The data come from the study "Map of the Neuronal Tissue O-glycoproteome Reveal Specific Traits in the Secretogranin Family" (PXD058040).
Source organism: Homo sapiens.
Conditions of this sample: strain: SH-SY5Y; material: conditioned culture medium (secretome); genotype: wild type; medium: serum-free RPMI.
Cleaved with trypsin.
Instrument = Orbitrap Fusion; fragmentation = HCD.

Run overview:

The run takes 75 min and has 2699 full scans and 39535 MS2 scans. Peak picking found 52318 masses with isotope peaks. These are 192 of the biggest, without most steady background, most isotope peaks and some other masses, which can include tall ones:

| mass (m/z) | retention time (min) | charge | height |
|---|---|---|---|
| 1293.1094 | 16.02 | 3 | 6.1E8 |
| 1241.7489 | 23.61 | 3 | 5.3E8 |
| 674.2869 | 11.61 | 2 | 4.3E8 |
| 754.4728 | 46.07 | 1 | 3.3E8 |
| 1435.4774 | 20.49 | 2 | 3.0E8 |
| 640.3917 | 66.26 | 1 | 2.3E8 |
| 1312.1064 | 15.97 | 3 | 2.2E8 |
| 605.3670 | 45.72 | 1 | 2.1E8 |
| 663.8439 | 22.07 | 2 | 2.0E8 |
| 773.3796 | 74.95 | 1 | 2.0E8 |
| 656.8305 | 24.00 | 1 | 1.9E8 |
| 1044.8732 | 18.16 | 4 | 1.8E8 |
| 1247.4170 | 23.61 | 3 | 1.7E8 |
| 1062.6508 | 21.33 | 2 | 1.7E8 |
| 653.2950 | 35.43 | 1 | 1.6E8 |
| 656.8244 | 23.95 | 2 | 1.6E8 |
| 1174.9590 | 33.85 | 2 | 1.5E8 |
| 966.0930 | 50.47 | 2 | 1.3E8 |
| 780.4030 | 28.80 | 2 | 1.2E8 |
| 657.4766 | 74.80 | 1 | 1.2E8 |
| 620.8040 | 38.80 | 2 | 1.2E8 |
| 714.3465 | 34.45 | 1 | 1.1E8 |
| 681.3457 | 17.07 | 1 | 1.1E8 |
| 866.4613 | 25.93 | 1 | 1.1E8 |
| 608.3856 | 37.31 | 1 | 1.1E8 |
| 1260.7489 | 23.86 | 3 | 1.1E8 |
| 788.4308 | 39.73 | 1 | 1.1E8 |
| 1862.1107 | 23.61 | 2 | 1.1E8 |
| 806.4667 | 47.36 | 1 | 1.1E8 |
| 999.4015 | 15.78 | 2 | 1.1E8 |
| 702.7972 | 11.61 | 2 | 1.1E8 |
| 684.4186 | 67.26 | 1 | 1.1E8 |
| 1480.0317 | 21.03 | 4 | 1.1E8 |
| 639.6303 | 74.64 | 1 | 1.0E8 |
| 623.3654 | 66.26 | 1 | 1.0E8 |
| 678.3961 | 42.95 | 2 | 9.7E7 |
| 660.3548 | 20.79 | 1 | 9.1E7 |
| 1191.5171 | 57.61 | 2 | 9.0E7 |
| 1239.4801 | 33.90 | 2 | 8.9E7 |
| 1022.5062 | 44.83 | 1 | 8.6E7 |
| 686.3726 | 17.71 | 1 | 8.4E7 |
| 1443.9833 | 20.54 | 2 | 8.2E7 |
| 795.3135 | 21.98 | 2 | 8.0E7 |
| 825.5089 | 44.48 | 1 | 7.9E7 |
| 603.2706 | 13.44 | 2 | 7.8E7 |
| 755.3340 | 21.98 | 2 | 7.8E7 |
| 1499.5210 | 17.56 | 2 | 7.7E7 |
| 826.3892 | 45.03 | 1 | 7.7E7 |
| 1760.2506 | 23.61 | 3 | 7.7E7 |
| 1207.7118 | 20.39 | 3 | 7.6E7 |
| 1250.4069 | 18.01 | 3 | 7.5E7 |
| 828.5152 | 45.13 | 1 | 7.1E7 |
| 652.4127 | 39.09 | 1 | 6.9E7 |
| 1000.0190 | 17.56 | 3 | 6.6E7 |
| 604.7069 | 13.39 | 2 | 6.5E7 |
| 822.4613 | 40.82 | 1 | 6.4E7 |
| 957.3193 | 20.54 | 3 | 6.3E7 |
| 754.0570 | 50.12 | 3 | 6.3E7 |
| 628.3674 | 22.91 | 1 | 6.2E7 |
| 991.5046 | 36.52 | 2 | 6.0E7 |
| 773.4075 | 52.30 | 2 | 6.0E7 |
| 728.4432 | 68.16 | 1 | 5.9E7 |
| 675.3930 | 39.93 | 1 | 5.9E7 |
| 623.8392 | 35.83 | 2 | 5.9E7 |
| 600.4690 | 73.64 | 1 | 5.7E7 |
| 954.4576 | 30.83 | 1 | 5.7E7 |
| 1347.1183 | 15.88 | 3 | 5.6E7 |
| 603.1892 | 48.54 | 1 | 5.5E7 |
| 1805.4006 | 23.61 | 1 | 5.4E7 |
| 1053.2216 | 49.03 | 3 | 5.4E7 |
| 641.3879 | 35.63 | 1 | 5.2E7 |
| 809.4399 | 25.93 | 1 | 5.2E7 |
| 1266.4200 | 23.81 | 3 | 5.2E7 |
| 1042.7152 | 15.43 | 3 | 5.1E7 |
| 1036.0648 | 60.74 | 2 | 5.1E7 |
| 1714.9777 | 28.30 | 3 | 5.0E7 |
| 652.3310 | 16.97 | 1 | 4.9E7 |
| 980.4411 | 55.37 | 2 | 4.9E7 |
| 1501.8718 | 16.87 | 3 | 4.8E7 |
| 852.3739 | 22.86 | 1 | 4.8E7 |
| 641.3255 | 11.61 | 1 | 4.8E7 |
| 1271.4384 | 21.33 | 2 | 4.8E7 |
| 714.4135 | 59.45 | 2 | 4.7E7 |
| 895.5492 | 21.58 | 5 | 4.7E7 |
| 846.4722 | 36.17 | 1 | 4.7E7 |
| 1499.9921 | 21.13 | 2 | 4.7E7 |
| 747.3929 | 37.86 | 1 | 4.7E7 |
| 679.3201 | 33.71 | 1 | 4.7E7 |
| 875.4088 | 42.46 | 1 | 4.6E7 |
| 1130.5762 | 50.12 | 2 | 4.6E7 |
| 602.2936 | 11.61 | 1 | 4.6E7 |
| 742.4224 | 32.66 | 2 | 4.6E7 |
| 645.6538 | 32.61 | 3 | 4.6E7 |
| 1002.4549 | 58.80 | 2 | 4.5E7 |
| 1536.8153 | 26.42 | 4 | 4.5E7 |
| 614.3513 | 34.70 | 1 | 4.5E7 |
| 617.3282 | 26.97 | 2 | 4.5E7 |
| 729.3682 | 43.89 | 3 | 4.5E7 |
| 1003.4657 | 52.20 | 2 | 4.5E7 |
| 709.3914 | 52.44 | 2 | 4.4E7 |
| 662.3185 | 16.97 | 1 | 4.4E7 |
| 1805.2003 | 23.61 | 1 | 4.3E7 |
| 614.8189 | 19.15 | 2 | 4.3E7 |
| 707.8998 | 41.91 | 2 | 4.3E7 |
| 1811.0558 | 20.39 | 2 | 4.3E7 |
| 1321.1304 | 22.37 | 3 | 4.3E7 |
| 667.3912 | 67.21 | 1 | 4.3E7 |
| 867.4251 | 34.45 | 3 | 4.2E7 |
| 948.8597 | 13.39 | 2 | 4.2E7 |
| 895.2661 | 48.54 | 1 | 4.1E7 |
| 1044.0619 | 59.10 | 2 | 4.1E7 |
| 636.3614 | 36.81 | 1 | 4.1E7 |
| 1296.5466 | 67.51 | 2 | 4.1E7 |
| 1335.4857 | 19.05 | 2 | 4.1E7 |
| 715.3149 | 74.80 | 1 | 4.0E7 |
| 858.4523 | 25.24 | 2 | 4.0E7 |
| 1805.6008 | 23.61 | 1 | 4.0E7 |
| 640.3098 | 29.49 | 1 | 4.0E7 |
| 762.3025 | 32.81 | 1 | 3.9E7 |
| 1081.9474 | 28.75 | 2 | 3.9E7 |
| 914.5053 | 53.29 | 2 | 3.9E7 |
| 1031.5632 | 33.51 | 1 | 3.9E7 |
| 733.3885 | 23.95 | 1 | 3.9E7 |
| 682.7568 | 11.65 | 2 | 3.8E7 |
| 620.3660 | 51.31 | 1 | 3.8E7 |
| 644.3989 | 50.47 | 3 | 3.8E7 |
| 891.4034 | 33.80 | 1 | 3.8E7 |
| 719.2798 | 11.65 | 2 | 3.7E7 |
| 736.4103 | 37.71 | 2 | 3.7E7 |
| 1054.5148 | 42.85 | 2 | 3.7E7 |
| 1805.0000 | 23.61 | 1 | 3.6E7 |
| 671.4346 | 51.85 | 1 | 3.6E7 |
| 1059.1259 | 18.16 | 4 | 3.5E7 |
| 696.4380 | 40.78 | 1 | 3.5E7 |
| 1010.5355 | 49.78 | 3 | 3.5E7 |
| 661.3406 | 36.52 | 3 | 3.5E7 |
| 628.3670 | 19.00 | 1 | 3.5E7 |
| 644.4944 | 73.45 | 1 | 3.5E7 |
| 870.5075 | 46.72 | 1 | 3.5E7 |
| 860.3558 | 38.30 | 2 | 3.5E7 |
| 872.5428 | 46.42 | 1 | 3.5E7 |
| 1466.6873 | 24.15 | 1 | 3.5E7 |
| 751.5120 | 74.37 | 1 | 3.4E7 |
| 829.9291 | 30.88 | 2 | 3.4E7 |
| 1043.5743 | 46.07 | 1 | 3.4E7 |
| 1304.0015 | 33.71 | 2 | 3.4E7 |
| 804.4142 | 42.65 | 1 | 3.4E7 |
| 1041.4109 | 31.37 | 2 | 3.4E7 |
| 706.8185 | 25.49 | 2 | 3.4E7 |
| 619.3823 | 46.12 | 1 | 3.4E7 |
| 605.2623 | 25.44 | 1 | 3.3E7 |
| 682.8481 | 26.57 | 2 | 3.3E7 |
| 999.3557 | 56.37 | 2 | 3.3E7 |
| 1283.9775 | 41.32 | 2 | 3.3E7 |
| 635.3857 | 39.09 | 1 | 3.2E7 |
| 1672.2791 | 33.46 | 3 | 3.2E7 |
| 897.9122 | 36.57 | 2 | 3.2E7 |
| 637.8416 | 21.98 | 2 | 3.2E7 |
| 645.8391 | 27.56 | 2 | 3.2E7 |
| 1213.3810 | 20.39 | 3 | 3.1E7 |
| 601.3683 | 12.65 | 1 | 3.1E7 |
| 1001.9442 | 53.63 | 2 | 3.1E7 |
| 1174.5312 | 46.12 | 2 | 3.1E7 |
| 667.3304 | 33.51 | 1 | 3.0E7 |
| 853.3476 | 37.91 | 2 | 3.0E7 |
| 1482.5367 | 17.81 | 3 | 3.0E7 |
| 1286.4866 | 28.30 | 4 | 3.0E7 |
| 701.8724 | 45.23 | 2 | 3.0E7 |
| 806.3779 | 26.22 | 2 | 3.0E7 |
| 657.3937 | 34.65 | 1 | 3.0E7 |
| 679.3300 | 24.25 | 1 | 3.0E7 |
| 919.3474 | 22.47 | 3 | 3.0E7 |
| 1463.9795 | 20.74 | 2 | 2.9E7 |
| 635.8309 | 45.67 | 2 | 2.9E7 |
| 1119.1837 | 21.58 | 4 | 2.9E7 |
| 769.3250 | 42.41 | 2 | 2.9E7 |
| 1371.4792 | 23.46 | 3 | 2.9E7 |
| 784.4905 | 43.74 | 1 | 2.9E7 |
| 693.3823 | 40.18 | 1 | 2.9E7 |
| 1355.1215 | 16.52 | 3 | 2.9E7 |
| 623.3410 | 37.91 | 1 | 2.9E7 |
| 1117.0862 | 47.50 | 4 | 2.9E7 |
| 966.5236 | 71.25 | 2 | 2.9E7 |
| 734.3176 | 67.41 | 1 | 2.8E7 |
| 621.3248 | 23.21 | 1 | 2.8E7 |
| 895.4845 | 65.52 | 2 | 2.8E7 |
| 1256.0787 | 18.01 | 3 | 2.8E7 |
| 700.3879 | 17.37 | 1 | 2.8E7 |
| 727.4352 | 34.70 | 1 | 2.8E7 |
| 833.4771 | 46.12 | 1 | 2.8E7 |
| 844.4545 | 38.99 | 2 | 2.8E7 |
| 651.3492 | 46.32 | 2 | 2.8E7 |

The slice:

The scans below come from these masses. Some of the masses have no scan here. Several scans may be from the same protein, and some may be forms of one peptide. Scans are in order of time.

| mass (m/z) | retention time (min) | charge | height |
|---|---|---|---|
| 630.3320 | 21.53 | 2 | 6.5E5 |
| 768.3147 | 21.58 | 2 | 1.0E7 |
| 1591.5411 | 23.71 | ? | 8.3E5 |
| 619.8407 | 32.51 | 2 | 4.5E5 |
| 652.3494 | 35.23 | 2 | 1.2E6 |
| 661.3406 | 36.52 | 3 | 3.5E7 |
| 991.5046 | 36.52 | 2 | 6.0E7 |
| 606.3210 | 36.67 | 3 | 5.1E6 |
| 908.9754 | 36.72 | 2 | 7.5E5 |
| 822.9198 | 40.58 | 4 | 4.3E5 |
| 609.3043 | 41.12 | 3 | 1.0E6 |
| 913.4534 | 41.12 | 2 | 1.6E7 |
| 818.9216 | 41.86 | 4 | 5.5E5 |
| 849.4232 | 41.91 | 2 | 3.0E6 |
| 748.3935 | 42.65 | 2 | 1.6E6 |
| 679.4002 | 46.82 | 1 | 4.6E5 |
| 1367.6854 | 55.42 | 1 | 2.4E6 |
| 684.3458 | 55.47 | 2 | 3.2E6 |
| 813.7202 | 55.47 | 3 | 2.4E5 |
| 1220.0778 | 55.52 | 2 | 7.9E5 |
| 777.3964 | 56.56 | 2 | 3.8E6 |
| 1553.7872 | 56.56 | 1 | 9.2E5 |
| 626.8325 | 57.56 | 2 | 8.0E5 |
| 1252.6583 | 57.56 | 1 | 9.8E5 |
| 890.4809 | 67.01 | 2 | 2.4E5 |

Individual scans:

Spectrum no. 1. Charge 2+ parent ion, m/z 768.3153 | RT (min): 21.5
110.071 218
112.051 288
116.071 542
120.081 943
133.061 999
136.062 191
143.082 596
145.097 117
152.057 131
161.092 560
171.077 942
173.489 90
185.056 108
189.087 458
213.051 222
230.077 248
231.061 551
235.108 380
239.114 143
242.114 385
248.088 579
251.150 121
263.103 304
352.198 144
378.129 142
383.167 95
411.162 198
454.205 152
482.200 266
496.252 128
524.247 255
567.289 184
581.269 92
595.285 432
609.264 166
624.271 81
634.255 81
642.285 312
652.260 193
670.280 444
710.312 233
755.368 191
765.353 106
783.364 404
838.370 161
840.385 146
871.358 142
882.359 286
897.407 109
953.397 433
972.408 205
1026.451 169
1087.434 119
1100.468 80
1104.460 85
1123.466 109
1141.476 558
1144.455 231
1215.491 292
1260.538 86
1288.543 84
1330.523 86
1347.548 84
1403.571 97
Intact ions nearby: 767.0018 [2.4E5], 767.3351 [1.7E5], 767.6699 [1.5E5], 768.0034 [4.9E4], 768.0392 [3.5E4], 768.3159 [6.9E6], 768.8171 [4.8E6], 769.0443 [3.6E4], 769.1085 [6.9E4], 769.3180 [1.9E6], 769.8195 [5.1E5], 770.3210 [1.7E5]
Putative peptide: STAGDTHLGGEDFDN [99%]
From: Heat shock cognate 71 kDa protein (HSPA8, P11142) (or a close relative)
Labelled peaks:
110.071 218 imm(H)
112.051 288 none
116.071 542 none
120.081 943 imm(F)
133.061 999 y1
136.062 191 none
143.082 596 none
145.097 117 none
152.057 131 none
161.092 560 a2
171.077 942 b2-H2O
173.489 90 none
185.056 108 none
189.087 458 b2
213.051 222 none
230.077 248 y2-H2O
231.061 551 y2-NH3
235.108 380 DF-CO internal
239.114 143 TH internal
242.114 385 b3-H2O
248.088 579 y2
251.150 121 HL internal
263.103 304 DF internal
352.198 144 THL internal
378.129 142 y3-NH3
383.167 95 none
411.162 198 GDTH internal
454.205 152 none
482.200 266 none
496.252 128 none
524.247 255 none
567.289 184 none
581.269 92 none
595.285 432 none
609.264 166 none
624.271 81 none
634.255 81 none
642.285 312 a7
652.260 193 none
670.280 444 b7
710.312 233 none
755.368 191 a8
765.353 106 b8-H2O
783.364 404 b8
838.370 161 none
840.385 146 b9
871.358 142 none
882.359 286 none
897.407 109 b10
953.397 433 none
972.408 205 none
1026.451 169 b11
1087.434 119 y10-NH3
1100.468 80 none
1104.460 85 y10
1123.466 109 b12-H2O
1141.476 558 b12
1144.455 231 none
1215.491 292 none
1260.538 86 none
1288.543 84 b13
1330.523 86 y13-NH3
1347.548 84 y13
1403.571 97 b14

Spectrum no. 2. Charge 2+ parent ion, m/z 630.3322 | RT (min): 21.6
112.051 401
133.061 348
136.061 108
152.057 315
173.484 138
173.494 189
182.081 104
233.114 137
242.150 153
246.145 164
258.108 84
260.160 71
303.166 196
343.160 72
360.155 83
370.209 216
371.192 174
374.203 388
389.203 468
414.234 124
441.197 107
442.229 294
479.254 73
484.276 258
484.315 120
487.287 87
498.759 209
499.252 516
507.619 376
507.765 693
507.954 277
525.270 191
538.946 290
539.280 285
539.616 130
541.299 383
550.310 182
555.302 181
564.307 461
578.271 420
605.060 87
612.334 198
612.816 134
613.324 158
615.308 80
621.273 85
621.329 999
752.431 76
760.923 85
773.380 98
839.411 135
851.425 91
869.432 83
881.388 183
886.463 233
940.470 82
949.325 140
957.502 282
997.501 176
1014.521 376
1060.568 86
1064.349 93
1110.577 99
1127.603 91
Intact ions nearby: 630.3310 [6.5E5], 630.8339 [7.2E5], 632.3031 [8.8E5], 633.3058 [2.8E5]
Putative peptide: QATKDAGTIAGLN [99%]
From: Heat shock cognate 71 kDa protein (HSPA8, P11142) (or a close relative)
Labelled peaks:
112.051 401 none
133.061 348 y1
136.061 108 none
152.057 315 none
173.484 138 none
173.494 189 none
182.081 104 none
233.114 137 none
242.150 153 IAG internal
246.145 164 y2
258.108 84 none
260.160 71 none
303.166 196 y3
343.160 72 none
360.155 83 none
370.209 216 none
371.192 174 none
374.203 388 y4
389.203 468 none
414.234 124 none
441.197 107 none
442.229 294 none
479.254 73 b10^2+
484.276 258 none
484.315 120 none
487.287 87 y5
498.759 209 b11-H2O^2+
499.252 516 b11-NH3^2+
507.619 376 none
507.765 693 b11^2+
507.954 277 none
525.270 191 none
538.946 290 none
539.280 285 none
539.616 130 none
541.299 383 none
550.310 182 none
555.302 181 b12-H2O^2+
564.307 461 b12^2+
578.271 420 none
605.060 87 none
612.334 198 none
612.816 134 none
613.324 158 none
615.308 80 b6
621.273 85 none
621.329 999 p-H2O^2+
752.431 76 none
760.923 85 none
773.380 98 b8
839.411 135 none
851.425 91 none
869.432 83 b9-NH3
881.388 183 none
886.463 233 b9
940.470 82 b10-NH3
949.325 140 none
957.502 282 b10
997.501 176 b11-NH3
1014.521 376 b11
1060.568 86 y11
1064.349 93 none
1110.577 99 b12-NH3
1127.603 91 b12

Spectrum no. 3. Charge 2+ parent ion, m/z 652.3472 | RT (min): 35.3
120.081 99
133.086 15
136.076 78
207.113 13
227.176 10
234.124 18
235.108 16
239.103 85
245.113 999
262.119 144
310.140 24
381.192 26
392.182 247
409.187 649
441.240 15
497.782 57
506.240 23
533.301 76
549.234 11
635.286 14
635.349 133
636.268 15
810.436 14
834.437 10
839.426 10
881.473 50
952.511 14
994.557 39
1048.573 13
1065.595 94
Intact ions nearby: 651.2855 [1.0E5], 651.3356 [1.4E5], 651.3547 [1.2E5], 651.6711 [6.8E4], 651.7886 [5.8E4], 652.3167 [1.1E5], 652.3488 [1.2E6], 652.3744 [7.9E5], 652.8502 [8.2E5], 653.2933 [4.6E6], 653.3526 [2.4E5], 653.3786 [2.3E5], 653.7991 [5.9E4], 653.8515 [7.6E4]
Putative peptide: IINEPTAAAIAYG [85%]; IINEPTAAALAYG [5%]
From: Heat shock cognate 71 kDa protein (HSPA8, P11142) (or a close relative)
Labelled peaks, taking the likeliest candidate:
120.081 99 none
133.086 15 none
136.076 78 imm(Y)
207.113 13 none
227.176 10 b2
234.124 18 none
235.108 16 none
239.103 85 y2
245.113 999 none
262.119 144 none
310.140 24 y3
381.192 26 none
392.182 247 none
409.187 649 none
441.240 15 none
497.782 57 none
506.240 23 none
533.301 76 none
549.234 11 none
635.286 14 none
635.349 133 none
636.268 15 none
810.436 14 b8
834.437 10 y9
839.426 10 none
881.473 50 b9
952.511 14 none
994.557 39 b10
1048.573 13 b11-NH3
1065.595 94 b11

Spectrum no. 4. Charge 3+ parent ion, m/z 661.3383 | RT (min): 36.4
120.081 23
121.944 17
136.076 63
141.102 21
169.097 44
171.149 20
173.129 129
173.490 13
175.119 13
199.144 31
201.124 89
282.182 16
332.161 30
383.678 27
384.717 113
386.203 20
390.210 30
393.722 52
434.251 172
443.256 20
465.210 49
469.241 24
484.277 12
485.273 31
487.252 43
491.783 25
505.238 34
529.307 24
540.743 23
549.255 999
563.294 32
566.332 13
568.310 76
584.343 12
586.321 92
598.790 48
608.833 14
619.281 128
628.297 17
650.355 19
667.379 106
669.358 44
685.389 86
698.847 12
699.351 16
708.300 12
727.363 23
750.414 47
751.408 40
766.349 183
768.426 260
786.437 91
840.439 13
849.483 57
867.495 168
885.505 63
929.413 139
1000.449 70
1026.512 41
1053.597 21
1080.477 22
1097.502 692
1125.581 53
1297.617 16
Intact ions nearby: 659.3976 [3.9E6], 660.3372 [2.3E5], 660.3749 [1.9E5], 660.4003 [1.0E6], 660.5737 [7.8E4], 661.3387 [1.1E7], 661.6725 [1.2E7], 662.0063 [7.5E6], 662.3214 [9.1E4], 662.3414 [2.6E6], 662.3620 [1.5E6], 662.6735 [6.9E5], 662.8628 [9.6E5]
Putative peptide: TVTNAVVTVPAYFNDSQR [99%]
From: Heat shock cognate 71 kDa protein (HSPA8, P11142)
Labelled peaks:
120.081 23 imm(F)
121.944 17 none
136.076 63 imm(Y)
141.102 21 PA-CO internal
169.097 44 PA internal
171.149 20 VV-CO internal
173.129 129 a2
173.490 13 none
175.119 13 y1
199.144 31 VV internal
201.124 89 b2
282.182 16 none
332.161 30 PAY internal
383.678 27 y6^2+
384.717 113 none
386.203 20 VTNA internal
390.210 30 y3
393.722 52 none
434.251 172 none
443.256 20 none
465.210 49 y7^2+
469.241 24 b5-H2O
484.277 12 none
485.273 31 none
487.252 43 b5
491.783 25 none
505.238 34 y4
529.307 24 none
540.743 23 y9-NH3^2+
549.255 999 y9^2+
563.294 32 none
566.332 13 none
568.310 76 b6-H2O
584.343 12 none
586.321 92 b6
598.790 48 y10^2+
608.833 14 none
619.281 128 y5
628.297 17 none
650.355 19 none
667.379 106 b7-H2O
669.358 44 none
685.389 86 b7
698.847 12 y12^2+
699.351 16 y12^2+ isotope
708.300 12 PAYFND internal
727.363 23 none
750.414 47 none
751.408 40 none
766.349 183 y6
768.426 260 b8-H2O
786.437 91 b8
840.439 13 none
849.483 57 none
867.495 168 b9-H2O
885.505 63 b9
929.413 139 y7
1000.449 70 y8
1026.512 41 none
1053.597 21 b11
1080.477 22 y9-NH3
1097.502 692 y9
1125.581 53 none
1297.617 16 y11

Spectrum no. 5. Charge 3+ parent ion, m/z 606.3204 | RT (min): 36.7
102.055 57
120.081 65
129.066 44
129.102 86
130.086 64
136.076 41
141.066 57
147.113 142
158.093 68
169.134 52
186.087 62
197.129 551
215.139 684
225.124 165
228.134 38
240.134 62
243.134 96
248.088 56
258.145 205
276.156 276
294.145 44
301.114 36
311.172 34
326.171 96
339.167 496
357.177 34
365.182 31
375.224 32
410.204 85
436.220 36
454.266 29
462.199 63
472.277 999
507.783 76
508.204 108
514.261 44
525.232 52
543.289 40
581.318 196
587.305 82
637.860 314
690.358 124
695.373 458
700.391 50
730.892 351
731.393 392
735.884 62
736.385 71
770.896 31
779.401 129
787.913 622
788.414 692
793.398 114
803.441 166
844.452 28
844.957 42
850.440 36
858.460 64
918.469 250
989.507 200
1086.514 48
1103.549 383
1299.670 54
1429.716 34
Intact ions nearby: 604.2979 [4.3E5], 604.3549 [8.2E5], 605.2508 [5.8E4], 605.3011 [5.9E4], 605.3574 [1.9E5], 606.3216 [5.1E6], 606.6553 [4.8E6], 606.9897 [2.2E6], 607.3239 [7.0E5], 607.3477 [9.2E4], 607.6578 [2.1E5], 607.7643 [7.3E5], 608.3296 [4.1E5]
Putative peptide: ELNADLFRGTLDPVEK [99%]
From: Heat shock cognate 71 kDa protein (HSPA8, P11142)
Labelled peaks:
102.055 57 a1
120.081 65 imm(F)
129.066 44 none
129.102 86 y1-H2O
130.086 64 y1-NH3
136.076 41 none
141.066 57 none
147.113 142 y1
158.093 68 NA-CO internal
169.134 52 PV-CO internal
186.087 62 NA internal
197.129 551 PV internal
215.139 684 a2
225.124 165 b2-H2O
228.134 38 LN internal
240.134 62 none
243.134 96 b2
248.088 56 none
258.145 205 y2-H2O
276.156 276 y2
294.145 44 none
301.114 36 NAD internal
311.172 34 none
326.171 96 LDP internal
339.167 496 b3-H2O
357.177 34 b3
365.182 31 none
375.224 32 y3
410.204 85 b4-H2O
436.220 36 none
454.266 29 y4-H2O
462.199 63 none
472.277 999 y4
507.783 76 y9^2+
508.204 108 none
514.261 44 none
525.232 52 b5-H2O
543.289 40 none
581.318 196 y10^2+
587.305 82 y5
637.860 314 y11^2+
690.358 124 none
695.373 458 y12^2+
700.391 50 y6
730.892 351 y13^2+
731.393 392 y13^2+ isotope
735.884 62 none
736.385 71 none
770.896 31 none
779.401 129 y14-NH3^2+
787.913 622 y14^2+
788.414 692 y14^2+ isotope
793.398 114 none
803.441 166 none
844.452 28 y15^2+
844.957 42 y15^2+ isotope
850.440 36 none
858.460 64 y8
918.469 250 none
989.507 200 none
1086.514 48 none
1103.549 383 none
1299.670 54 none
1429.716 34 none

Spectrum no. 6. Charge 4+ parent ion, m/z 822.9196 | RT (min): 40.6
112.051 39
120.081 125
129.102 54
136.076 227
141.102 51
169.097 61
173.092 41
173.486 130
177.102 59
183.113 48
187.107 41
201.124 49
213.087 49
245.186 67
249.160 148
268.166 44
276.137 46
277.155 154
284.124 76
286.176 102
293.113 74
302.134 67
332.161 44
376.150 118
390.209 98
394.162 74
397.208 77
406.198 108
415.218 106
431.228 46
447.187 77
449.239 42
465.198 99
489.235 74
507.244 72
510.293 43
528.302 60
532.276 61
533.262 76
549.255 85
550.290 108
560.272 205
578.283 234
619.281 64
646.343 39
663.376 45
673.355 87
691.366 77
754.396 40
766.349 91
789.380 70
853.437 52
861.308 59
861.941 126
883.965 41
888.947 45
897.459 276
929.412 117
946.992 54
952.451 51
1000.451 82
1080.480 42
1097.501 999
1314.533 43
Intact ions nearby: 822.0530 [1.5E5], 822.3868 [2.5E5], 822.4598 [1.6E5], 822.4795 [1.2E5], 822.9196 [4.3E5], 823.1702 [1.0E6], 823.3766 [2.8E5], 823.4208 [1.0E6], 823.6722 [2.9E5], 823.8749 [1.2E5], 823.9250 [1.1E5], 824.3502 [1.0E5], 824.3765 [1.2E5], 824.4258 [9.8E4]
Relative to scan 4, the neutral mass is about 1306.66 Da heavier. The peaks in common include that scan's y3, y5, y6, y7, y8, y9 and y9^2+.
Putative peptide: M[Oxidation]KEIAEAYLGK[Carbamidomethyl]TVTNAVVTVPAYFNDSQR [65%]; something else [35%]
From: Heat shock cognate 71 kDa protein (HSPA8, P11142), if the peptide is right
Labelled peaks:
112.051 39 none
120.081 125 imm(F)
129.102 54 none
136.076 227 imm(Y)
141.102 51 PA-CO internal
169.097 61 PA internal
173.092 41 none
173.486 130 none
177.102 59 none
183.113 48 TV-H2O internal
187.107 41 none
201.124 49 TV internal
213.087 49 none
245.186 67 none
249.160 148 YL-CO internal
268.166 44 VPA internal
276.137 46 b2
277.155 154 YL internal
284.124 76 none
286.176 102 none
293.113 74 none
302.134 67 none
332.161 44 PAY internal
376.150 118 none
390.209 98 y3
394.162 74 none
397.208 77 none
406.198 108 none
415.218 106 none
431.228 46 VPAY internal
447.187 77 none
449.239 42 none
465.198 99 none
489.235 74 none
507.244 72 none
510.293 43 none
528.302 60 none
532.276 61 none
533.262 76 none
549.255 85 y9^2+
550.290 108 none
560.272 205 none
578.283 234 none
619.281 64 y5
646.343 39 none
663.376 45 none
673.355 87 none
691.366 77 none
754.396 40 b13^2+
766.349 91 y6
789.380 70 b7
853.437 52 none
861.308 59 none
861.941 126 b15^2+
883.965 41 none
888.947 45 b16-NH3^2+
897.459 276 b16^2+
929.412 117 y7
946.992 54 b17^2+
952.451 51 b8
1000.451 82 y8
1080.480 42 y9-NH3
1097.501 999 y9
1314.533 43 none

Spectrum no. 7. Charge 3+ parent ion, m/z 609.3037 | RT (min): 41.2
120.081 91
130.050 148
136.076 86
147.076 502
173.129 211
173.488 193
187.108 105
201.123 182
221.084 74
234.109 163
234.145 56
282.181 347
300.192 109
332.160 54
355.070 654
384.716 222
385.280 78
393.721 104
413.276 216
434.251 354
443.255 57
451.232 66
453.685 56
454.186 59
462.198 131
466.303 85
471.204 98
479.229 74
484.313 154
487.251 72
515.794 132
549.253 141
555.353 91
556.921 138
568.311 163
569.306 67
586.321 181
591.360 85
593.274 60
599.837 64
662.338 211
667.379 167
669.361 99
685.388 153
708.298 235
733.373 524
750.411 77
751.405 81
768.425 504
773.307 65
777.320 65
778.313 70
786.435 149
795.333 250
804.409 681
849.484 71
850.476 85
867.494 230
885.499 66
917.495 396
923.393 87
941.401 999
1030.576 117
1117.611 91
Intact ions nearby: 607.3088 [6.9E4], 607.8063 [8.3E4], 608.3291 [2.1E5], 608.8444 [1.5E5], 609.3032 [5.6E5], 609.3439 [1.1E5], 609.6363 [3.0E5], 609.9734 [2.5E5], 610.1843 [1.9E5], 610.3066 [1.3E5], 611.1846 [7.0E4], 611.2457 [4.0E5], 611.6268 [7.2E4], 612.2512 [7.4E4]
Relative to scan 4, this peptide measures about 156.10 Da lighter. Recurring here: scan 4's b2, b5, b6, b7, b8 and b9. Moved by the same mass: scan 4's y3 to 234.109 (y2 here), y7 to 773.307 (y6 here), y9 to 941.401 (y8 here).
Putative peptide: TVTNAVVTVPAYFNDSQ [99%]
From: Heat shock cognate 71 kDa protein (HSPA8, P11142)
Labelled peaks:
120.081 91 imm(F)
130.050 148 y1-NH3
136.076 86 imm(Y)
147.076 502 y1
173.129 211 a2
173.488 193 none
187.108 105 none
201.123 182 b2
221.084 74 none
234.109 163 y2
234.145 56 none
282.181 347 VVT-H2O internal
300.192 109 VVT internal
332.160 54 PAY internal
355.070 654 none
384.716 222 none
385.280 78 none
393.721 104 none
413.276 216 none
434.251 354 none
443.255 57 none
451.232 66 none
453.685 56 none
454.186 59 none
462.198 131 none
466.303 85 none
471.204 98 none
479.229 74 PAYF internal
484.313 154 none
487.251 72 b5
515.794 132 none
549.253 141 none
555.353 91 none
556.921 138 none
568.311 163 b6-H2O
569.306 67 none
586.321 181 b6
591.360 85 none
593.274 60 PAYFN internal
599.837 64 none
662.338 211 none
667.379 167 b7-H2O
669.361 99 none
685.388 153 b7
708.298 235 PAYFND internal
733.373 524 none
750.411 77 none
751.405 81 none
768.425 504 b8-H2O
773.307 65 y6
777.320 65 none
778.313 70 none
786.435 149 b8
795.333 250 none
804.409 681 none
849.484 71 none
850.476 85 none
867.494 230 b9-H2O
885.499 66 b9
917.495 396 none
923.393 87 y8-H2O
941.401 999 y8
1030.576 117 none
1117.611 91 none

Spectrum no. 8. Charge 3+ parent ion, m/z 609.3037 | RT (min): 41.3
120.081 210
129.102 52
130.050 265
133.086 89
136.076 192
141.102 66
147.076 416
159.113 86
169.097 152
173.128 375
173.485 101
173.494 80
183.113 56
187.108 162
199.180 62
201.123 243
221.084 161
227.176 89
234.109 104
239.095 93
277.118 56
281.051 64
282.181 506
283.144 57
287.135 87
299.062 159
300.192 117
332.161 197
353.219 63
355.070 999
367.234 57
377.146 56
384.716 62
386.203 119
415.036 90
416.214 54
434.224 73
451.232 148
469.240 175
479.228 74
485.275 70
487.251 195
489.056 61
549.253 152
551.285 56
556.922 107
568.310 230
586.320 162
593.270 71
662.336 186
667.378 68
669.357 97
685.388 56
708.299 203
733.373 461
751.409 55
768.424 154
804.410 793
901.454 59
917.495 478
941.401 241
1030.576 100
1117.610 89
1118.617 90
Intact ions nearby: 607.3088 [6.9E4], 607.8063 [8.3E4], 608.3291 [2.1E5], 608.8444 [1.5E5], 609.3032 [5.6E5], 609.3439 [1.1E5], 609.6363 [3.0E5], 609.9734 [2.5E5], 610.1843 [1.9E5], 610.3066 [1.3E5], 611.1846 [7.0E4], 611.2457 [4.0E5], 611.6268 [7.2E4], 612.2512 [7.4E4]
The same precursor as scan 7 and at about the same time. The peaks in common include scan 7's b2, b5, b6, b7, y1, y2 and y8.
Putative peptide: TVTNAVVTVPAYFNDSQ [99%]
From: Heat shock cognate 71 kDa protein (HSPA8, P11142)
Labelled peaks:
120.081 210 imm(F)
129.102 52 none
130.050 265 y1-NH3
133.086 89 none
136.076 192 imm(Y)
141.102 66 none
147.076 416 y1
159.113 86 none
169.097 152 none
173.128 375 a2
173.485 101 none
173.494 80 none
183.113 56 b2-H2O
187.108 162 none
199.180 62 none
201.123 243 b2
221.084 161 none
227.176 89 none
234.109 104 y2
239.095 93 none
277.118 56 none
281.051 64 none
282.181 506 VVT-H2O internal
283.144 57 none
287.135 87 TNA internal
299.062 159 none
300.192 117 VVT internal
332.161 197 PAY internal
353.219 63 none
355.070 999 none
367.234 57 none
377.146 56 FND internal
384.716 62 none
386.203 119 VTNA internal
415.036 90 none
416.214 54 b4
434.224 73 none
451.232 148 none
469.240 175 b5-H2O
479.228 74 PAYF internal
485.275 70 none
487.251 195 b5
489.056 61 none
549.253 152 none
551.285 56 none
556.922 107 none
568.310 230 b6-H2O
586.320 162 b6
593.270 71 PAYFN internal
662.336 186 none
667.378 68 b7-H2O
669.357 97 none
685.388 56 b7
708.299 203 PAYFND internal
733.373 461 none
751.409 55 none
768.424 154 b8-H2O
804.410 793 none
901.454 59 none
917.495 478 none
941.401 241 y8
1030.576 100 none
1117.610 89 none
1118.617 90 none

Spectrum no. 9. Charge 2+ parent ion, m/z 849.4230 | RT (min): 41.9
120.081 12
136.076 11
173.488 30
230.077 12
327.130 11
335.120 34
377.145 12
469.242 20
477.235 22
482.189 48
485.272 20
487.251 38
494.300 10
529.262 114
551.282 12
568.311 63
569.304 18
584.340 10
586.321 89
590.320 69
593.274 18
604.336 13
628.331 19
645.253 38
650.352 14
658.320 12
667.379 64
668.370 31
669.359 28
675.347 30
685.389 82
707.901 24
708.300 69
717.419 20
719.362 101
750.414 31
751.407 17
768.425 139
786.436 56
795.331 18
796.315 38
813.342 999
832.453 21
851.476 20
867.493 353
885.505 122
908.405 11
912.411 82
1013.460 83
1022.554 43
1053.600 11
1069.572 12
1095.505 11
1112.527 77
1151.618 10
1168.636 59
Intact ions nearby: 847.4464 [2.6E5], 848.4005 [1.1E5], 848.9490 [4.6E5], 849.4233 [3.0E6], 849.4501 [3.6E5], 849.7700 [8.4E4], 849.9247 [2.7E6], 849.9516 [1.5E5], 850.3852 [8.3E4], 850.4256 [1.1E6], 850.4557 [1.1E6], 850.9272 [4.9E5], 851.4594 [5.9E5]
Compared with scan 7, this peptide measures about 128.06 Da lighter. Shared peaks include that scan's b5, b6, b7, b8 and b9. Moved by the same mass: scan 7's y6 to 645.253 (y5 here), y8 to 813.342 (y7 here).
Putative peptide: TVTNAVVTVPAYFNDS [99%]
From: Heat shock cognate 71 kDa protein (HSPA8, P11142)
Labelled peaks:
120.081 12 imm(F)
136.076 11 imm(Y)
173.488 30 none
230.077 12 ND internal
327.130 11 none
335.120 34 y3
377.145 12 FND internal
469.242 20 b5-H2O
477.235 22 none
482.189 48 y4
485.272 20 none
487.251 38 b5
494.300 10 none
529.262 114 none
551.282 12 none
568.311 63 b6-H2O
569.304 18 none
584.340 10 none
586.321 89 b6
590.320 69 none
593.274 18 PAYFN internal
604.336 13 none
628.331 19 none
645.253 38 y5
650.352 14 none
658.320 12 none
667.379 64 b7-H2O
668.370 31 none
669.359 28 none
675.347 30 none
685.389 82 b7
707.901 24 none
708.300 69 PAYFND internal
717.419 20 none
719.362 101 none
750.414 31 none
751.407 17 none
768.425 139 b8-H2O
786.436 56 b8
795.331 18 y7-H2O
796.315 38 y7-NH3
813.342 999 y7
832.453 21 none
851.476 20 none
867.493 353 b9-H2O
885.505 122 b9
908.405 11 none
912.411 82 y8
1013.460 83 y9
1022.554 43 none
1053.600 11 b11
1069.572 12 none
1095.505 11 y10-NH3
1112.527 77 y10
1151.618 10 none
1168.636 59 none

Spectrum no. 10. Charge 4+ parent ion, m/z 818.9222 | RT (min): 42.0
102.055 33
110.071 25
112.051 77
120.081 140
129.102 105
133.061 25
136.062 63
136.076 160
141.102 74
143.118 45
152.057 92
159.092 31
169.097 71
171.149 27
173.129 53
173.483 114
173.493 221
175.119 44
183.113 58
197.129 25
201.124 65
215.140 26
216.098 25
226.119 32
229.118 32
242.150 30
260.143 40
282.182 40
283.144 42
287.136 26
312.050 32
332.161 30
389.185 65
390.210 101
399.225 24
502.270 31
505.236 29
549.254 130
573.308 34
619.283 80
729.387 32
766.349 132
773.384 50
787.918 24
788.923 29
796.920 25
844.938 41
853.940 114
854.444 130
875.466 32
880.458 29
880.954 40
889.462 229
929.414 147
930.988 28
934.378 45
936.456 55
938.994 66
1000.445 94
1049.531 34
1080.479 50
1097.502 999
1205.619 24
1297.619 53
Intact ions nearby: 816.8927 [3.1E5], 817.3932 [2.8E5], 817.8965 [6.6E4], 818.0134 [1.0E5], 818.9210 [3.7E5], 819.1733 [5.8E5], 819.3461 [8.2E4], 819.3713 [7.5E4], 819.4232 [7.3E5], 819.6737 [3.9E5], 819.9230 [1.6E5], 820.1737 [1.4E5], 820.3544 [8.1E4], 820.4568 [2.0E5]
Relative to scan 4, this peptide measures about 1290.67 Da heavier. Recurring here: scan 4's y4, y5, y6, y7, y8, y9, y9^2+ and y11.
Putative peptide: MKEIAEAYLGK[Carbamidomethyl]TVTNAVVTVPAYFNDSQR [70%]; something else [30%]
From: Heat shock cognate 71 kDa protein (HSPA8, P11142), if the peptide is right
Labelled peaks:
102.055 33 imm(E)
110.071 25 none
112.051 77 none
120.081 140 imm(F)
129.102 105 none
133.061 25 none
136.062 63 none
136.076 160 imm(Y)
141.102 74 PA-CO internal
143.118 45 none
152.057 92 none
159.092 31 none
169.097 71 PA internal
171.149 27 none
173.129 53 TV-CO internal
173.483 114 none
173.493 221 none
175.119 44 y1
183.113 58 TV-H2O internal
197.129 25 VP internal
201.124 65 TV internal
215.140 26 none
216.098 25 TN internal
226.119 32 none
229.118 32 none
242.150 30 none
260.143 40 b2
282.182 40 none
283.144 42 none
287.136 26 TNA internal
312.050 32 none
332.161 30 PAY internal
389.185 65 b3
390.210 101 y3
399.225 24 none
502.270 31 b4
505.236 29 y4
549.254 130 y9^2+
573.308 34 b5
619.283 80 y5
729.387 32 none
766.349 132 y6
773.384 50 b7
787.918 24 b14-H2O^2+
788.923 29 none
796.920 25 b14^2+
844.938 41 b15-H2O^2+
853.940 114 b15^2+
854.444 130 b15^2+ isotope
875.466 32 none
880.458 29 b16-H2O^2+
880.954 40 b16-NH3^2+
889.462 229 b16^2+
929.414 147 y7
930.988 28 none
934.378 45 none
936.456 55 b8
938.994 66 b17^2+
1000.445 94 y8
1049.531 34 b9
1080.479 50 y9-NH3
1097.502 999 y9
1205.619 24 none
1297.619 53 y11

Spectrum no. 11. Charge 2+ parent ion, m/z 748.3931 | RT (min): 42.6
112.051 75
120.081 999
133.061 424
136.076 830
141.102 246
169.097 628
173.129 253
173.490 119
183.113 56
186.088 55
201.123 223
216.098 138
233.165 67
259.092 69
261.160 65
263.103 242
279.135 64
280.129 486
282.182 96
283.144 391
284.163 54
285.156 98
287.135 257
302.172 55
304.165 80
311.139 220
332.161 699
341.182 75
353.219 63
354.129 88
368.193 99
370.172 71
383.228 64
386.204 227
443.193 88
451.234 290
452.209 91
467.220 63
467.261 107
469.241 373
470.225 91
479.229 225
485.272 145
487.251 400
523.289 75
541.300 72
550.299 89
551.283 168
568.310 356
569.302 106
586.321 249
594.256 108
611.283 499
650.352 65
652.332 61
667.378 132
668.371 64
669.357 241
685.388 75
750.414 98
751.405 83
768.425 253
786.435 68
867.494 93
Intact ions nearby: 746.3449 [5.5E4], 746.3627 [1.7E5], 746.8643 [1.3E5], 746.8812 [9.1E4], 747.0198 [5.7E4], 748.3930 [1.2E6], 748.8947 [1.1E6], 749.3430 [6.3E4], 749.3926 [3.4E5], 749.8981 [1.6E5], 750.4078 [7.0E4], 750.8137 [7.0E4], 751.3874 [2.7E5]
Against scan 9, this peptide measures about 202.06 Da lighter. Recurring here: scan 9's b5, b6, b7 and b8. Moved by the same mass: scan 9's y3 to 133.061 (y1 here), y4 to 280.129 (y2 here), y5 to 443.193 (y3 here), y7 to 611.283 (y5 here).
Putative peptide: TVTNAVVTVPAYFN [99%]
From: Heat shock cognate 71 kDa protein (HSPA8, P11142)
Labelled peaks:
112.051 75 none
120.081 999 imm(F)
133.061 424 y1
136.076 830 imm(Y)
141.102 246 PA-CO internal
169.097 628 PA internal
173.129 253 a2
173.490 119 none
183.113 56 b2-H2O
186.088 55 NA internal
201.123 223 b2
216.098 138 TN internal
233.165 67 none
259.092 69 none
261.160 65 none
263.103 242 y2-NH3
279.135 64 none
280.129 486 y2
282.182 96 none
283.144 391 YF-CO internal
284.163 54 b3-H2O
285.156 98 NAV internal
287.135 257 TNA internal
302.172 55 b3
304.165 80 none
311.139 220 YF internal
332.161 699 PAY internal
341.182 75 none
353.219 63 none
354.129 88 none
368.193 99 none
370.172 71 none
383.228 64 none
386.204 227 VTNA internal
443.193 88 y3
451.234 290 none
452.209 91 none
467.220 63 none
467.261 107 none
469.241 373 b5-H2O
470.225 91 b5-NH3
479.229 225 PAYF internal
485.272 145 none
487.251 400 b5
523.289 75 none
541.300 72 none
550.299 89 none
551.283 168 none
568.310 356 b6-H2O
569.302 106 none
586.321 249 b6
594.256 108 y5-NH3
611.283 499 y5
650.352 65 none
652.332 61 none
667.378 132 b7-H2O
668.371 64 none
669.357 241 none
685.388 75 b7
750.414 98 none
751.405 83 none
768.425 253 b8-H2O
786.435 68 b8
867.494 93 b9-H2O

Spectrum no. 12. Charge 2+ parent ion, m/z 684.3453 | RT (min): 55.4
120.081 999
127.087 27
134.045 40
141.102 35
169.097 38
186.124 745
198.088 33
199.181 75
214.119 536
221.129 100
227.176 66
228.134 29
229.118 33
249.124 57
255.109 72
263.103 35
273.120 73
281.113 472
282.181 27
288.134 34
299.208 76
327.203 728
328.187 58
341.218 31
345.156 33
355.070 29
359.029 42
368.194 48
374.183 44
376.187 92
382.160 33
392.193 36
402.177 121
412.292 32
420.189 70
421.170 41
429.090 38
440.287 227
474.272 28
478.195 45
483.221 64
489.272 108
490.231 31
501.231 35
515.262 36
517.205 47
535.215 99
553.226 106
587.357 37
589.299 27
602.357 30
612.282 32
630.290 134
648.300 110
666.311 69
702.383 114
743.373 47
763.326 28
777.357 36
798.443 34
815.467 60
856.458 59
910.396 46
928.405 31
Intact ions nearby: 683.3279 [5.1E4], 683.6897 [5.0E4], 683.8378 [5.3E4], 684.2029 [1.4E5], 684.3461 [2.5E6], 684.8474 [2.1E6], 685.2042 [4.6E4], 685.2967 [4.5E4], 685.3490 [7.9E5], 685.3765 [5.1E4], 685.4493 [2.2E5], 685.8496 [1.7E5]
Putative peptide: NVLIFDLGGGTFD [99%]
From: Heat shock cognate 71 kDa protein (HSPA8, P11142) (or a close relative)
Labelled peaks:
120.081 999 imm(F)
127.087 27 none
134.045 40 y1
141.102 35 none
169.097 38 none
186.124 745 a2
198.088 33 none
199.181 75 LI-CO internal
214.119 536 b2
221.129 100 TF-CO internal
227.176 66 LI internal
228.134 29 LGG internal
229.118 33 DL internal
249.124 57 TF internal
255.109 72 none
263.103 35 y2-H2O
273.120 73 GGGT internal
281.113 472 y2
282.181 27 none
288.134 34 none
299.208 76 a3
327.203 728 b3
328.187 58 none
341.218 31 none
345.156 33 none
355.070 29 none
359.029 42 none
368.194 48 none
374.183 44 none
376.187 92 IFD internal
382.160 33 y3
392.193 36 none
402.177 121 none
412.292 32 a4
420.189 70 none
421.170 41 y4-H2O
429.090 38 none
440.287 227 b4
474.272 28 none
478.195 45 y5-H2O
483.221 64 none
489.272 108 LIFD internal
490.231 31 none
501.231 35 none
515.262 36 none
517.205 47 none
535.215 99 y6-H2O
553.226 106 y6
587.357 37 b5
589.299 27 none
602.357 30 none
612.282 32 none
630.290 134 none
648.300 110 y7-H2O
666.311 69 y7
702.383 114 b6
743.373 47 none
763.326 28 y8-H2O
777.357 36 none
798.443 34 b7-NH3
815.467 60 b7
856.458 59 none
910.396 46 y9-H2O
928.405 31 y9

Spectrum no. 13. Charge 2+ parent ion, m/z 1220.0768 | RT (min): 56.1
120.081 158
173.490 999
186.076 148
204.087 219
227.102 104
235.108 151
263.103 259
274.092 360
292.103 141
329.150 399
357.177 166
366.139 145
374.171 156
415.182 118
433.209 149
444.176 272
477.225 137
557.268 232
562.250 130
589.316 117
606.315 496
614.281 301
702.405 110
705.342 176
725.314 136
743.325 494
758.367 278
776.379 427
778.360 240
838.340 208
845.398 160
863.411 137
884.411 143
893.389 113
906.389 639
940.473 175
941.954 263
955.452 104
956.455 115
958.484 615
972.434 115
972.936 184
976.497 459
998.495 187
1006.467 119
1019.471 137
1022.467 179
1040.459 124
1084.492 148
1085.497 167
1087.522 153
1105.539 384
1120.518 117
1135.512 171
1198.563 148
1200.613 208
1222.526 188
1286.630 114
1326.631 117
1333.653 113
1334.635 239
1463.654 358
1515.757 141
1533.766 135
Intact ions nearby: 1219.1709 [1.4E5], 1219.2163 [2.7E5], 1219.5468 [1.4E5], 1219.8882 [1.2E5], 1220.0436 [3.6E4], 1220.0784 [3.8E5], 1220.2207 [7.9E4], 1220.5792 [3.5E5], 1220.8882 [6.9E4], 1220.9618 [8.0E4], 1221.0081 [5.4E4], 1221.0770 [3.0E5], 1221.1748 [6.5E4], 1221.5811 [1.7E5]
Putative peptide: TLSSSTQASIEIDSLYEGIDFY [99%]
From: Heat shock cognate 71 kDa protein (HSPA8, P11142)
Labelled peaks:
120.081 158 imm(F)
173.490 999 none
186.076 148 none
204.087 219 none
227.102 104 none
235.108 151 DF-CO internal
263.103 259 DF internal
274.092 360 none
292.103 141 none
329.150 399 y2
357.177 166 none
366.139 145 none
374.171 156 none
415.182 118 EGID internal
433.209 149 GIDF internal
444.176 272 y3
477.225 137 none
557.268 232 none
562.250 130 none
589.316 117 none
606.315 496 none
614.281 301 y5
702.405 110 none
705.342 176 b7
725.314 136 y6-H2O
743.325 494 y6
758.367 278 b8-H2O
776.379 427 b8
778.360 240 none
838.340 208 none
845.398 160 b9-H2O
863.411 137 b9
884.411 143 none
893.389 113 none
906.389 639 y7
940.473 175 none
941.954 263 none
955.452 104 none
956.455 115 none
958.484 615 b10-H2O
972.434 115 none
972.936 184 none
976.497 459 b10
998.495 187 none
1006.467 119 none
1019.471 137 y8
1022.467 179 none
1040.459 124 none
1084.492 148 none
1085.497 167 none
1087.522 153 b11-H2O
1105.539 384 b11
1120.518 117 none
1135.512 171 none
1198.563 148 none
1200.613 208 b12-H2O
1222.526 188 none
1286.630 114 none
1326.631 117 none
1333.653 113 b13
1334.635 239 none
1463.654 358 y12
1515.757 141 b15-H2O
1533.766 135 b15

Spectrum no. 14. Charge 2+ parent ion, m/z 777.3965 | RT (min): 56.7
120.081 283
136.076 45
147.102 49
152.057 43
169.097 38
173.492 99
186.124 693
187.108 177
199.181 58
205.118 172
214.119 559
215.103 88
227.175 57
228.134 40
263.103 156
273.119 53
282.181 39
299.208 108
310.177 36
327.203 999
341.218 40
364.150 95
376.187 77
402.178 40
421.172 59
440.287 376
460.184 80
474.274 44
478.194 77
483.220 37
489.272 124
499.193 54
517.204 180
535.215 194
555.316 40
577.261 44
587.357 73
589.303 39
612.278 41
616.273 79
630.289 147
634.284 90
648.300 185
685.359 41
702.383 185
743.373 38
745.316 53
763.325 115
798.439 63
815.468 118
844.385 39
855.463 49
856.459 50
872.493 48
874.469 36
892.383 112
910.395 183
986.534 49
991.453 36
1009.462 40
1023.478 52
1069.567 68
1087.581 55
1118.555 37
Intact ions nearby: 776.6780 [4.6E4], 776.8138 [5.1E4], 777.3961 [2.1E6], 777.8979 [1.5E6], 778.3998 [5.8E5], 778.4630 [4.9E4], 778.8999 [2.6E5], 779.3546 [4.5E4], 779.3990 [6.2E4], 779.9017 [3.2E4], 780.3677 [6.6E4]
Relative to scan 12, this peptide measures about 186.10 Da heavier. The peaks in common include that scan's b2, b3, b4, b5, b6 and b7.
Putative peptide: NVLIFDLGGGTFDVS [99%]
From: Heat shock cognate 71 kDa protein (HSPA8, P11142) (or a close relative)
Labelled peaks:
120.081 283 imm(F)
136.076 45 none
147.102 49 none
152.057 43 none
169.097 38 none
173.492 99 none
186.124 693 a2
187.108 177 y2-H2O
199.181 58 LI-CO internal
205.118 172 y2
214.119 559 b2
215.103 88 DV internal
227.175 57 LI internal
228.134 40 LGG internal
263.103 156 FD internal
273.119 53 GGGT internal
282.181 39 none
299.208 108 a3
310.177 36 b3-NH3
327.203 999 b3
341.218 40 none
364.150 95 TFD internal
376.187 77 IFD internal
402.178 40 none
421.172 59 GTFD internal
440.287 376 b4
460.184 80 none
474.274 44 none
478.194 77 none
483.220 37 none
489.272 124 LIFD internal
499.193 54 none
517.204 180 none
535.215 194 none
555.316 40 none
577.261 44 none
587.357 73 b5
589.303 39 none
612.278 41 none
616.273 79 none
630.289 147 none
634.284 90 none
648.300 185 none
685.359 41 b6-NH3
702.383 185 b6
743.373 38 none
745.316 53 none
763.325 115 none
798.439 63 b7-NH3
815.468 118 b7
844.385 39 none
855.463 49 b8-NH3
856.459 50 b8-NH3 isotope
872.493 48 b8
874.469 36 none
892.383 112 none
910.395 183 none
986.534 49 b10
991.453 36 none
1009.462 40 none
1023.478 52 none
1069.567 68 b11-H2O
1087.581 55 b11
1118.555 37 none

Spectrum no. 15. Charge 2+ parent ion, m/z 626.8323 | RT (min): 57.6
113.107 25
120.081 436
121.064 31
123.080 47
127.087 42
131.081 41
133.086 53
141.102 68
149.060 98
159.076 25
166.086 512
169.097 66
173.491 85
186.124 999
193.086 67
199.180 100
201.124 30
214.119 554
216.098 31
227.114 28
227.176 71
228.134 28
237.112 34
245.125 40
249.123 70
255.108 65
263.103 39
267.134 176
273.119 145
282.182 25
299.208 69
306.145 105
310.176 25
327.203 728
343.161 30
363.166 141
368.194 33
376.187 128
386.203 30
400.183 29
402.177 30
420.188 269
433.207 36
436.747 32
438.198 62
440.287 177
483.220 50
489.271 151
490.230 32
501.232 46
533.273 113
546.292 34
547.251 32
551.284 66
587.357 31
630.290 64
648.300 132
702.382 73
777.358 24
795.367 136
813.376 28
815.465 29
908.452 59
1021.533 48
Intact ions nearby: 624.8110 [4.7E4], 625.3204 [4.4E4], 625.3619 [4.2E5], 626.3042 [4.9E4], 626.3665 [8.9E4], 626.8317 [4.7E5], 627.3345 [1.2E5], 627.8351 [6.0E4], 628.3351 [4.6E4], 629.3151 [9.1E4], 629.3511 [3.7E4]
Compared with scan 12, this peptide measures about 115.03 Da lighter. The peaks in common include that scan's b2, b3, b4, b5, b6 and b7. Moved by the same mass: scan 12's y2 to 166.086 (y1 here), y3 to 267.134 (y2 here), y6 to 438.198 (y5 here), y7 to 551.284 (y6 here), y9 to 813.376 (y8 here).
Putative peptide: NVLIFDLGGGTF [99%]
From: Heat shock cognate 71 kDa protein (HSPA8, P11142) (or a close relative)
Labelled peaks:
113.107 25 none
120.081 436 imm(F)
121.064 31 none
123.080 47 none
127.087 42 none
131.081 41 GT-CO internal
133.086 53 none
141.102 68 none
149.060 98 none
159.076 25 GT internal
166.086 512 y1
169.097 66 none
173.491 85 none
186.124 999 a2
193.086 67 none
199.180 100 LI-CO internal
201.124 30 none
214.119 554 b2
216.098 31 GGT internal
227.114 28 none
227.176 71 LI internal
228.134 28 LGG internal
237.112 34 none
245.125 40 none
249.123 70 y2-H2O
255.108 65 none
263.103 39 FD internal
267.134 176 y2
273.119 145 GGGT internal
282.182 25 none
299.208 69 a3
306.145 105 y3-H2O
310.176 25 b3-NH3
327.203 728 b3
343.161 30 DLGG internal
363.166 141 y4-H2O
368.194 33 none
376.187 128 IFD internal
386.203 30 none
400.183 29 none
402.177 30 none
420.188 269 y5-H2O
433.207 36 FDLG internal
436.747 32 none
438.198 62 y5
440.287 177 b4
483.220 50 none
489.271 151 LIFD internal
490.230 32 none
501.232 46 none
533.273 113 y6-H2O
546.292 34 none
547.251 32 none
551.284 66 y6
587.357 31 b5
630.290 64 none
648.300 132 y7-H2O
702.382 73 b6
777.358 24 none
795.367 136 y8-H2O
813.376 28 y8
815.465 29 b7
908.452 59 y9-H2O
1021.533 48 y10-H2O

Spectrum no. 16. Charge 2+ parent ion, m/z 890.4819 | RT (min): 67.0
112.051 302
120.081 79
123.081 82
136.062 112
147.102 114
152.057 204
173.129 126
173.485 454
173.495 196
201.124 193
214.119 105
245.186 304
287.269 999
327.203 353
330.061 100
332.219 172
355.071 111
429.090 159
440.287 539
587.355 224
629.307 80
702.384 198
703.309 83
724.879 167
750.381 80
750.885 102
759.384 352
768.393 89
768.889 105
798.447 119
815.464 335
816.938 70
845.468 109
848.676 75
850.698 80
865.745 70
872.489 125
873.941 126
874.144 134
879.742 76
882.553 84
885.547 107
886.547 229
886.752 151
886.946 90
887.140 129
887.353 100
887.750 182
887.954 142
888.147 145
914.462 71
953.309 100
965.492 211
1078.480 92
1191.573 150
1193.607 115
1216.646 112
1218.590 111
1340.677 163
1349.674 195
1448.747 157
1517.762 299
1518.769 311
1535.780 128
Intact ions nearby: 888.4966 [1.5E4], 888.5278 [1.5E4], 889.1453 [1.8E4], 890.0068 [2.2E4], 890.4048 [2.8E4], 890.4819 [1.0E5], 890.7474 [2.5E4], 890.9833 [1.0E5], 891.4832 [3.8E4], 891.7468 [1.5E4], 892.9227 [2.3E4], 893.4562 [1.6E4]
Relative to scan 14, this peptide measures about 226.17 Da heavier. Shared peaks include that scan's b2, b3, b4, b5, b6, b7 and b8.
Putative peptide: NVLIFDLGGGTFDVSIL [99%]
From: Heat shock cognate 71 kDa protein (HSPA8, P11142) (or a close relative)
Labelled peaks:
112.051 302 none
120.081 79 imm(F)
123.081 82 none
136.062 112 none
147.102 114 none
152.057 204 none
173.129 126 none
173.485 454 none
173.495 196 none
201.124 193 none
214.119 105 b2
245.186 304 y2
287.269 999 none
327.203 353 b3
330.061 100 none
332.219 172 y3
355.071 111 none
429.090 159 none
440.287 539 b4
587.355 224 b5
629.307 80 none
702.384 198 b6
703.309 83 none
724.879 167 none
750.381 80 none
750.885 102 none
759.384 352 none
768.393 89 none
768.889 105 none
798.447 119 b7-NH3
815.464 335 b7
816.938 70 none
845.468 109 none
848.676 75 none
850.698 80 none
865.745 70 none
872.489 125 b8
873.941 126 none
874.144 134 none
879.742 76 none
882.553 84 none
885.547 107 none
886.547 229 none
886.752 151 none
886.946 90 none
887.140 129 none
887.353 100 none
887.750 182 none
887.954 142 none
888.147 145 none
914.462 71 none
953.309 100 none
965.492 211 y10
1078.480 92 none
1191.573 150 none
1193.607 115 y12
1216.646 112 b12-H2O
1218.590 111 none
1340.677 163 y13
1349.674 195 b13
1448.747 157 b14
1517.762 299 b15-H2O
1518.769 311 b15-H2O isotope
1535.780 128 b15

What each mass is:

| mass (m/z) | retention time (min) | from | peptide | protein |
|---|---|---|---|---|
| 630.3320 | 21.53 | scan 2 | QATKDAGTIAGLN | HSPA8 (or a close relative) |
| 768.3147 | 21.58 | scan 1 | STAGDTHLGGEDFDN | HSPA8 (or a close relative) |
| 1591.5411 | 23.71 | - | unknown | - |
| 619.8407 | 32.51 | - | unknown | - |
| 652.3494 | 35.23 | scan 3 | IINEPTAAAIAYG | HSPA8 (or a close relative) |
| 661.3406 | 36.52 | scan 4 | TVTNAVVTVPAYFNDSQR | HSPA8 |
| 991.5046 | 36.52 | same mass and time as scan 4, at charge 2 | TVTNAVVTVPAYFNDSQR | HSPA8 |
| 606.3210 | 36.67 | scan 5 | ELNADLFRGTLDPVEK | HSPA8 |
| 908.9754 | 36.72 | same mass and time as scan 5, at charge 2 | ELNADLFRGTLDPVEK | HSPA8 |
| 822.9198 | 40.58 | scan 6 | M[Oxidation]KEIAEAYLGK[Carbamidomethyl]TVTNAVVTVPAYFNDSQR (uncertain) | HSPA8, if the peptide is right |
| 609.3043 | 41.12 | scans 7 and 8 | TVTNAVVTVPAYFNDSQ | HSPA8 |
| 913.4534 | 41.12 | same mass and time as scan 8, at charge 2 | TVTNAVVTVPAYFNDSQ | HSPA8 |
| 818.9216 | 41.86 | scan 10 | MKEIAEAYLGK[Carbamidomethyl]TVTNAVVTVPAYFNDSQR (uncertain) | HSPA8, if the peptide is right |
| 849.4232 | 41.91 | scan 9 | TVTNAVVTVPAYFNDS | HSPA8 |
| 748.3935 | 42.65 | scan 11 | TVTNAVVTVPAYFN | HSPA8 |
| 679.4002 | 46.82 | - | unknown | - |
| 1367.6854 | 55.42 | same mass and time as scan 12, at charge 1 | NVLIFDLGGGTFD | HSPA8 (or a close relative) |
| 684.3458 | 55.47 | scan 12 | NVLIFDLGGGTFD | HSPA8 (or a close relative) |
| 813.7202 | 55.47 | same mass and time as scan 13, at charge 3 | TLSSSTQASIEIDSLYEGIDFY | HSPA8 |
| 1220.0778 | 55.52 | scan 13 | TLSSSTQASIEIDSLYEGIDFY | HSPA8 |
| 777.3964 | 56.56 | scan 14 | NVLIFDLGGGTFDVS | HSPA8 (or a close relative) |
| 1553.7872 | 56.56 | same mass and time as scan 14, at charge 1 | NVLIFDLGGGTFDVS | HSPA8 (or a close relative) |
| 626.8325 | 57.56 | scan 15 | NVLIFDLGGGTF | HSPA8 (or a close relative) |
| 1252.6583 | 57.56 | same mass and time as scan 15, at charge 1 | NVLIFDLGGGTF | HSPA8 (or a close relative) |
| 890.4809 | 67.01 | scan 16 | NVLIFDLGGGTFDVSIL | HSPA8 (or a close relative) |

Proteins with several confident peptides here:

- Scans 1, 2, 3, 4, 5, 7, 8, 9, 11, 12, 13, 14, 15 and 16: 13 peptides of Heat shock cognate 71 kDa protein (HSPA8, P11142). These scans cover residues 138-168, 172-184, 194-210, 221-235, 273-294 and 304-319 of its 646 residues. 7 of the peptides could also come from a close relative. Scans 6 and 10 may belong here too.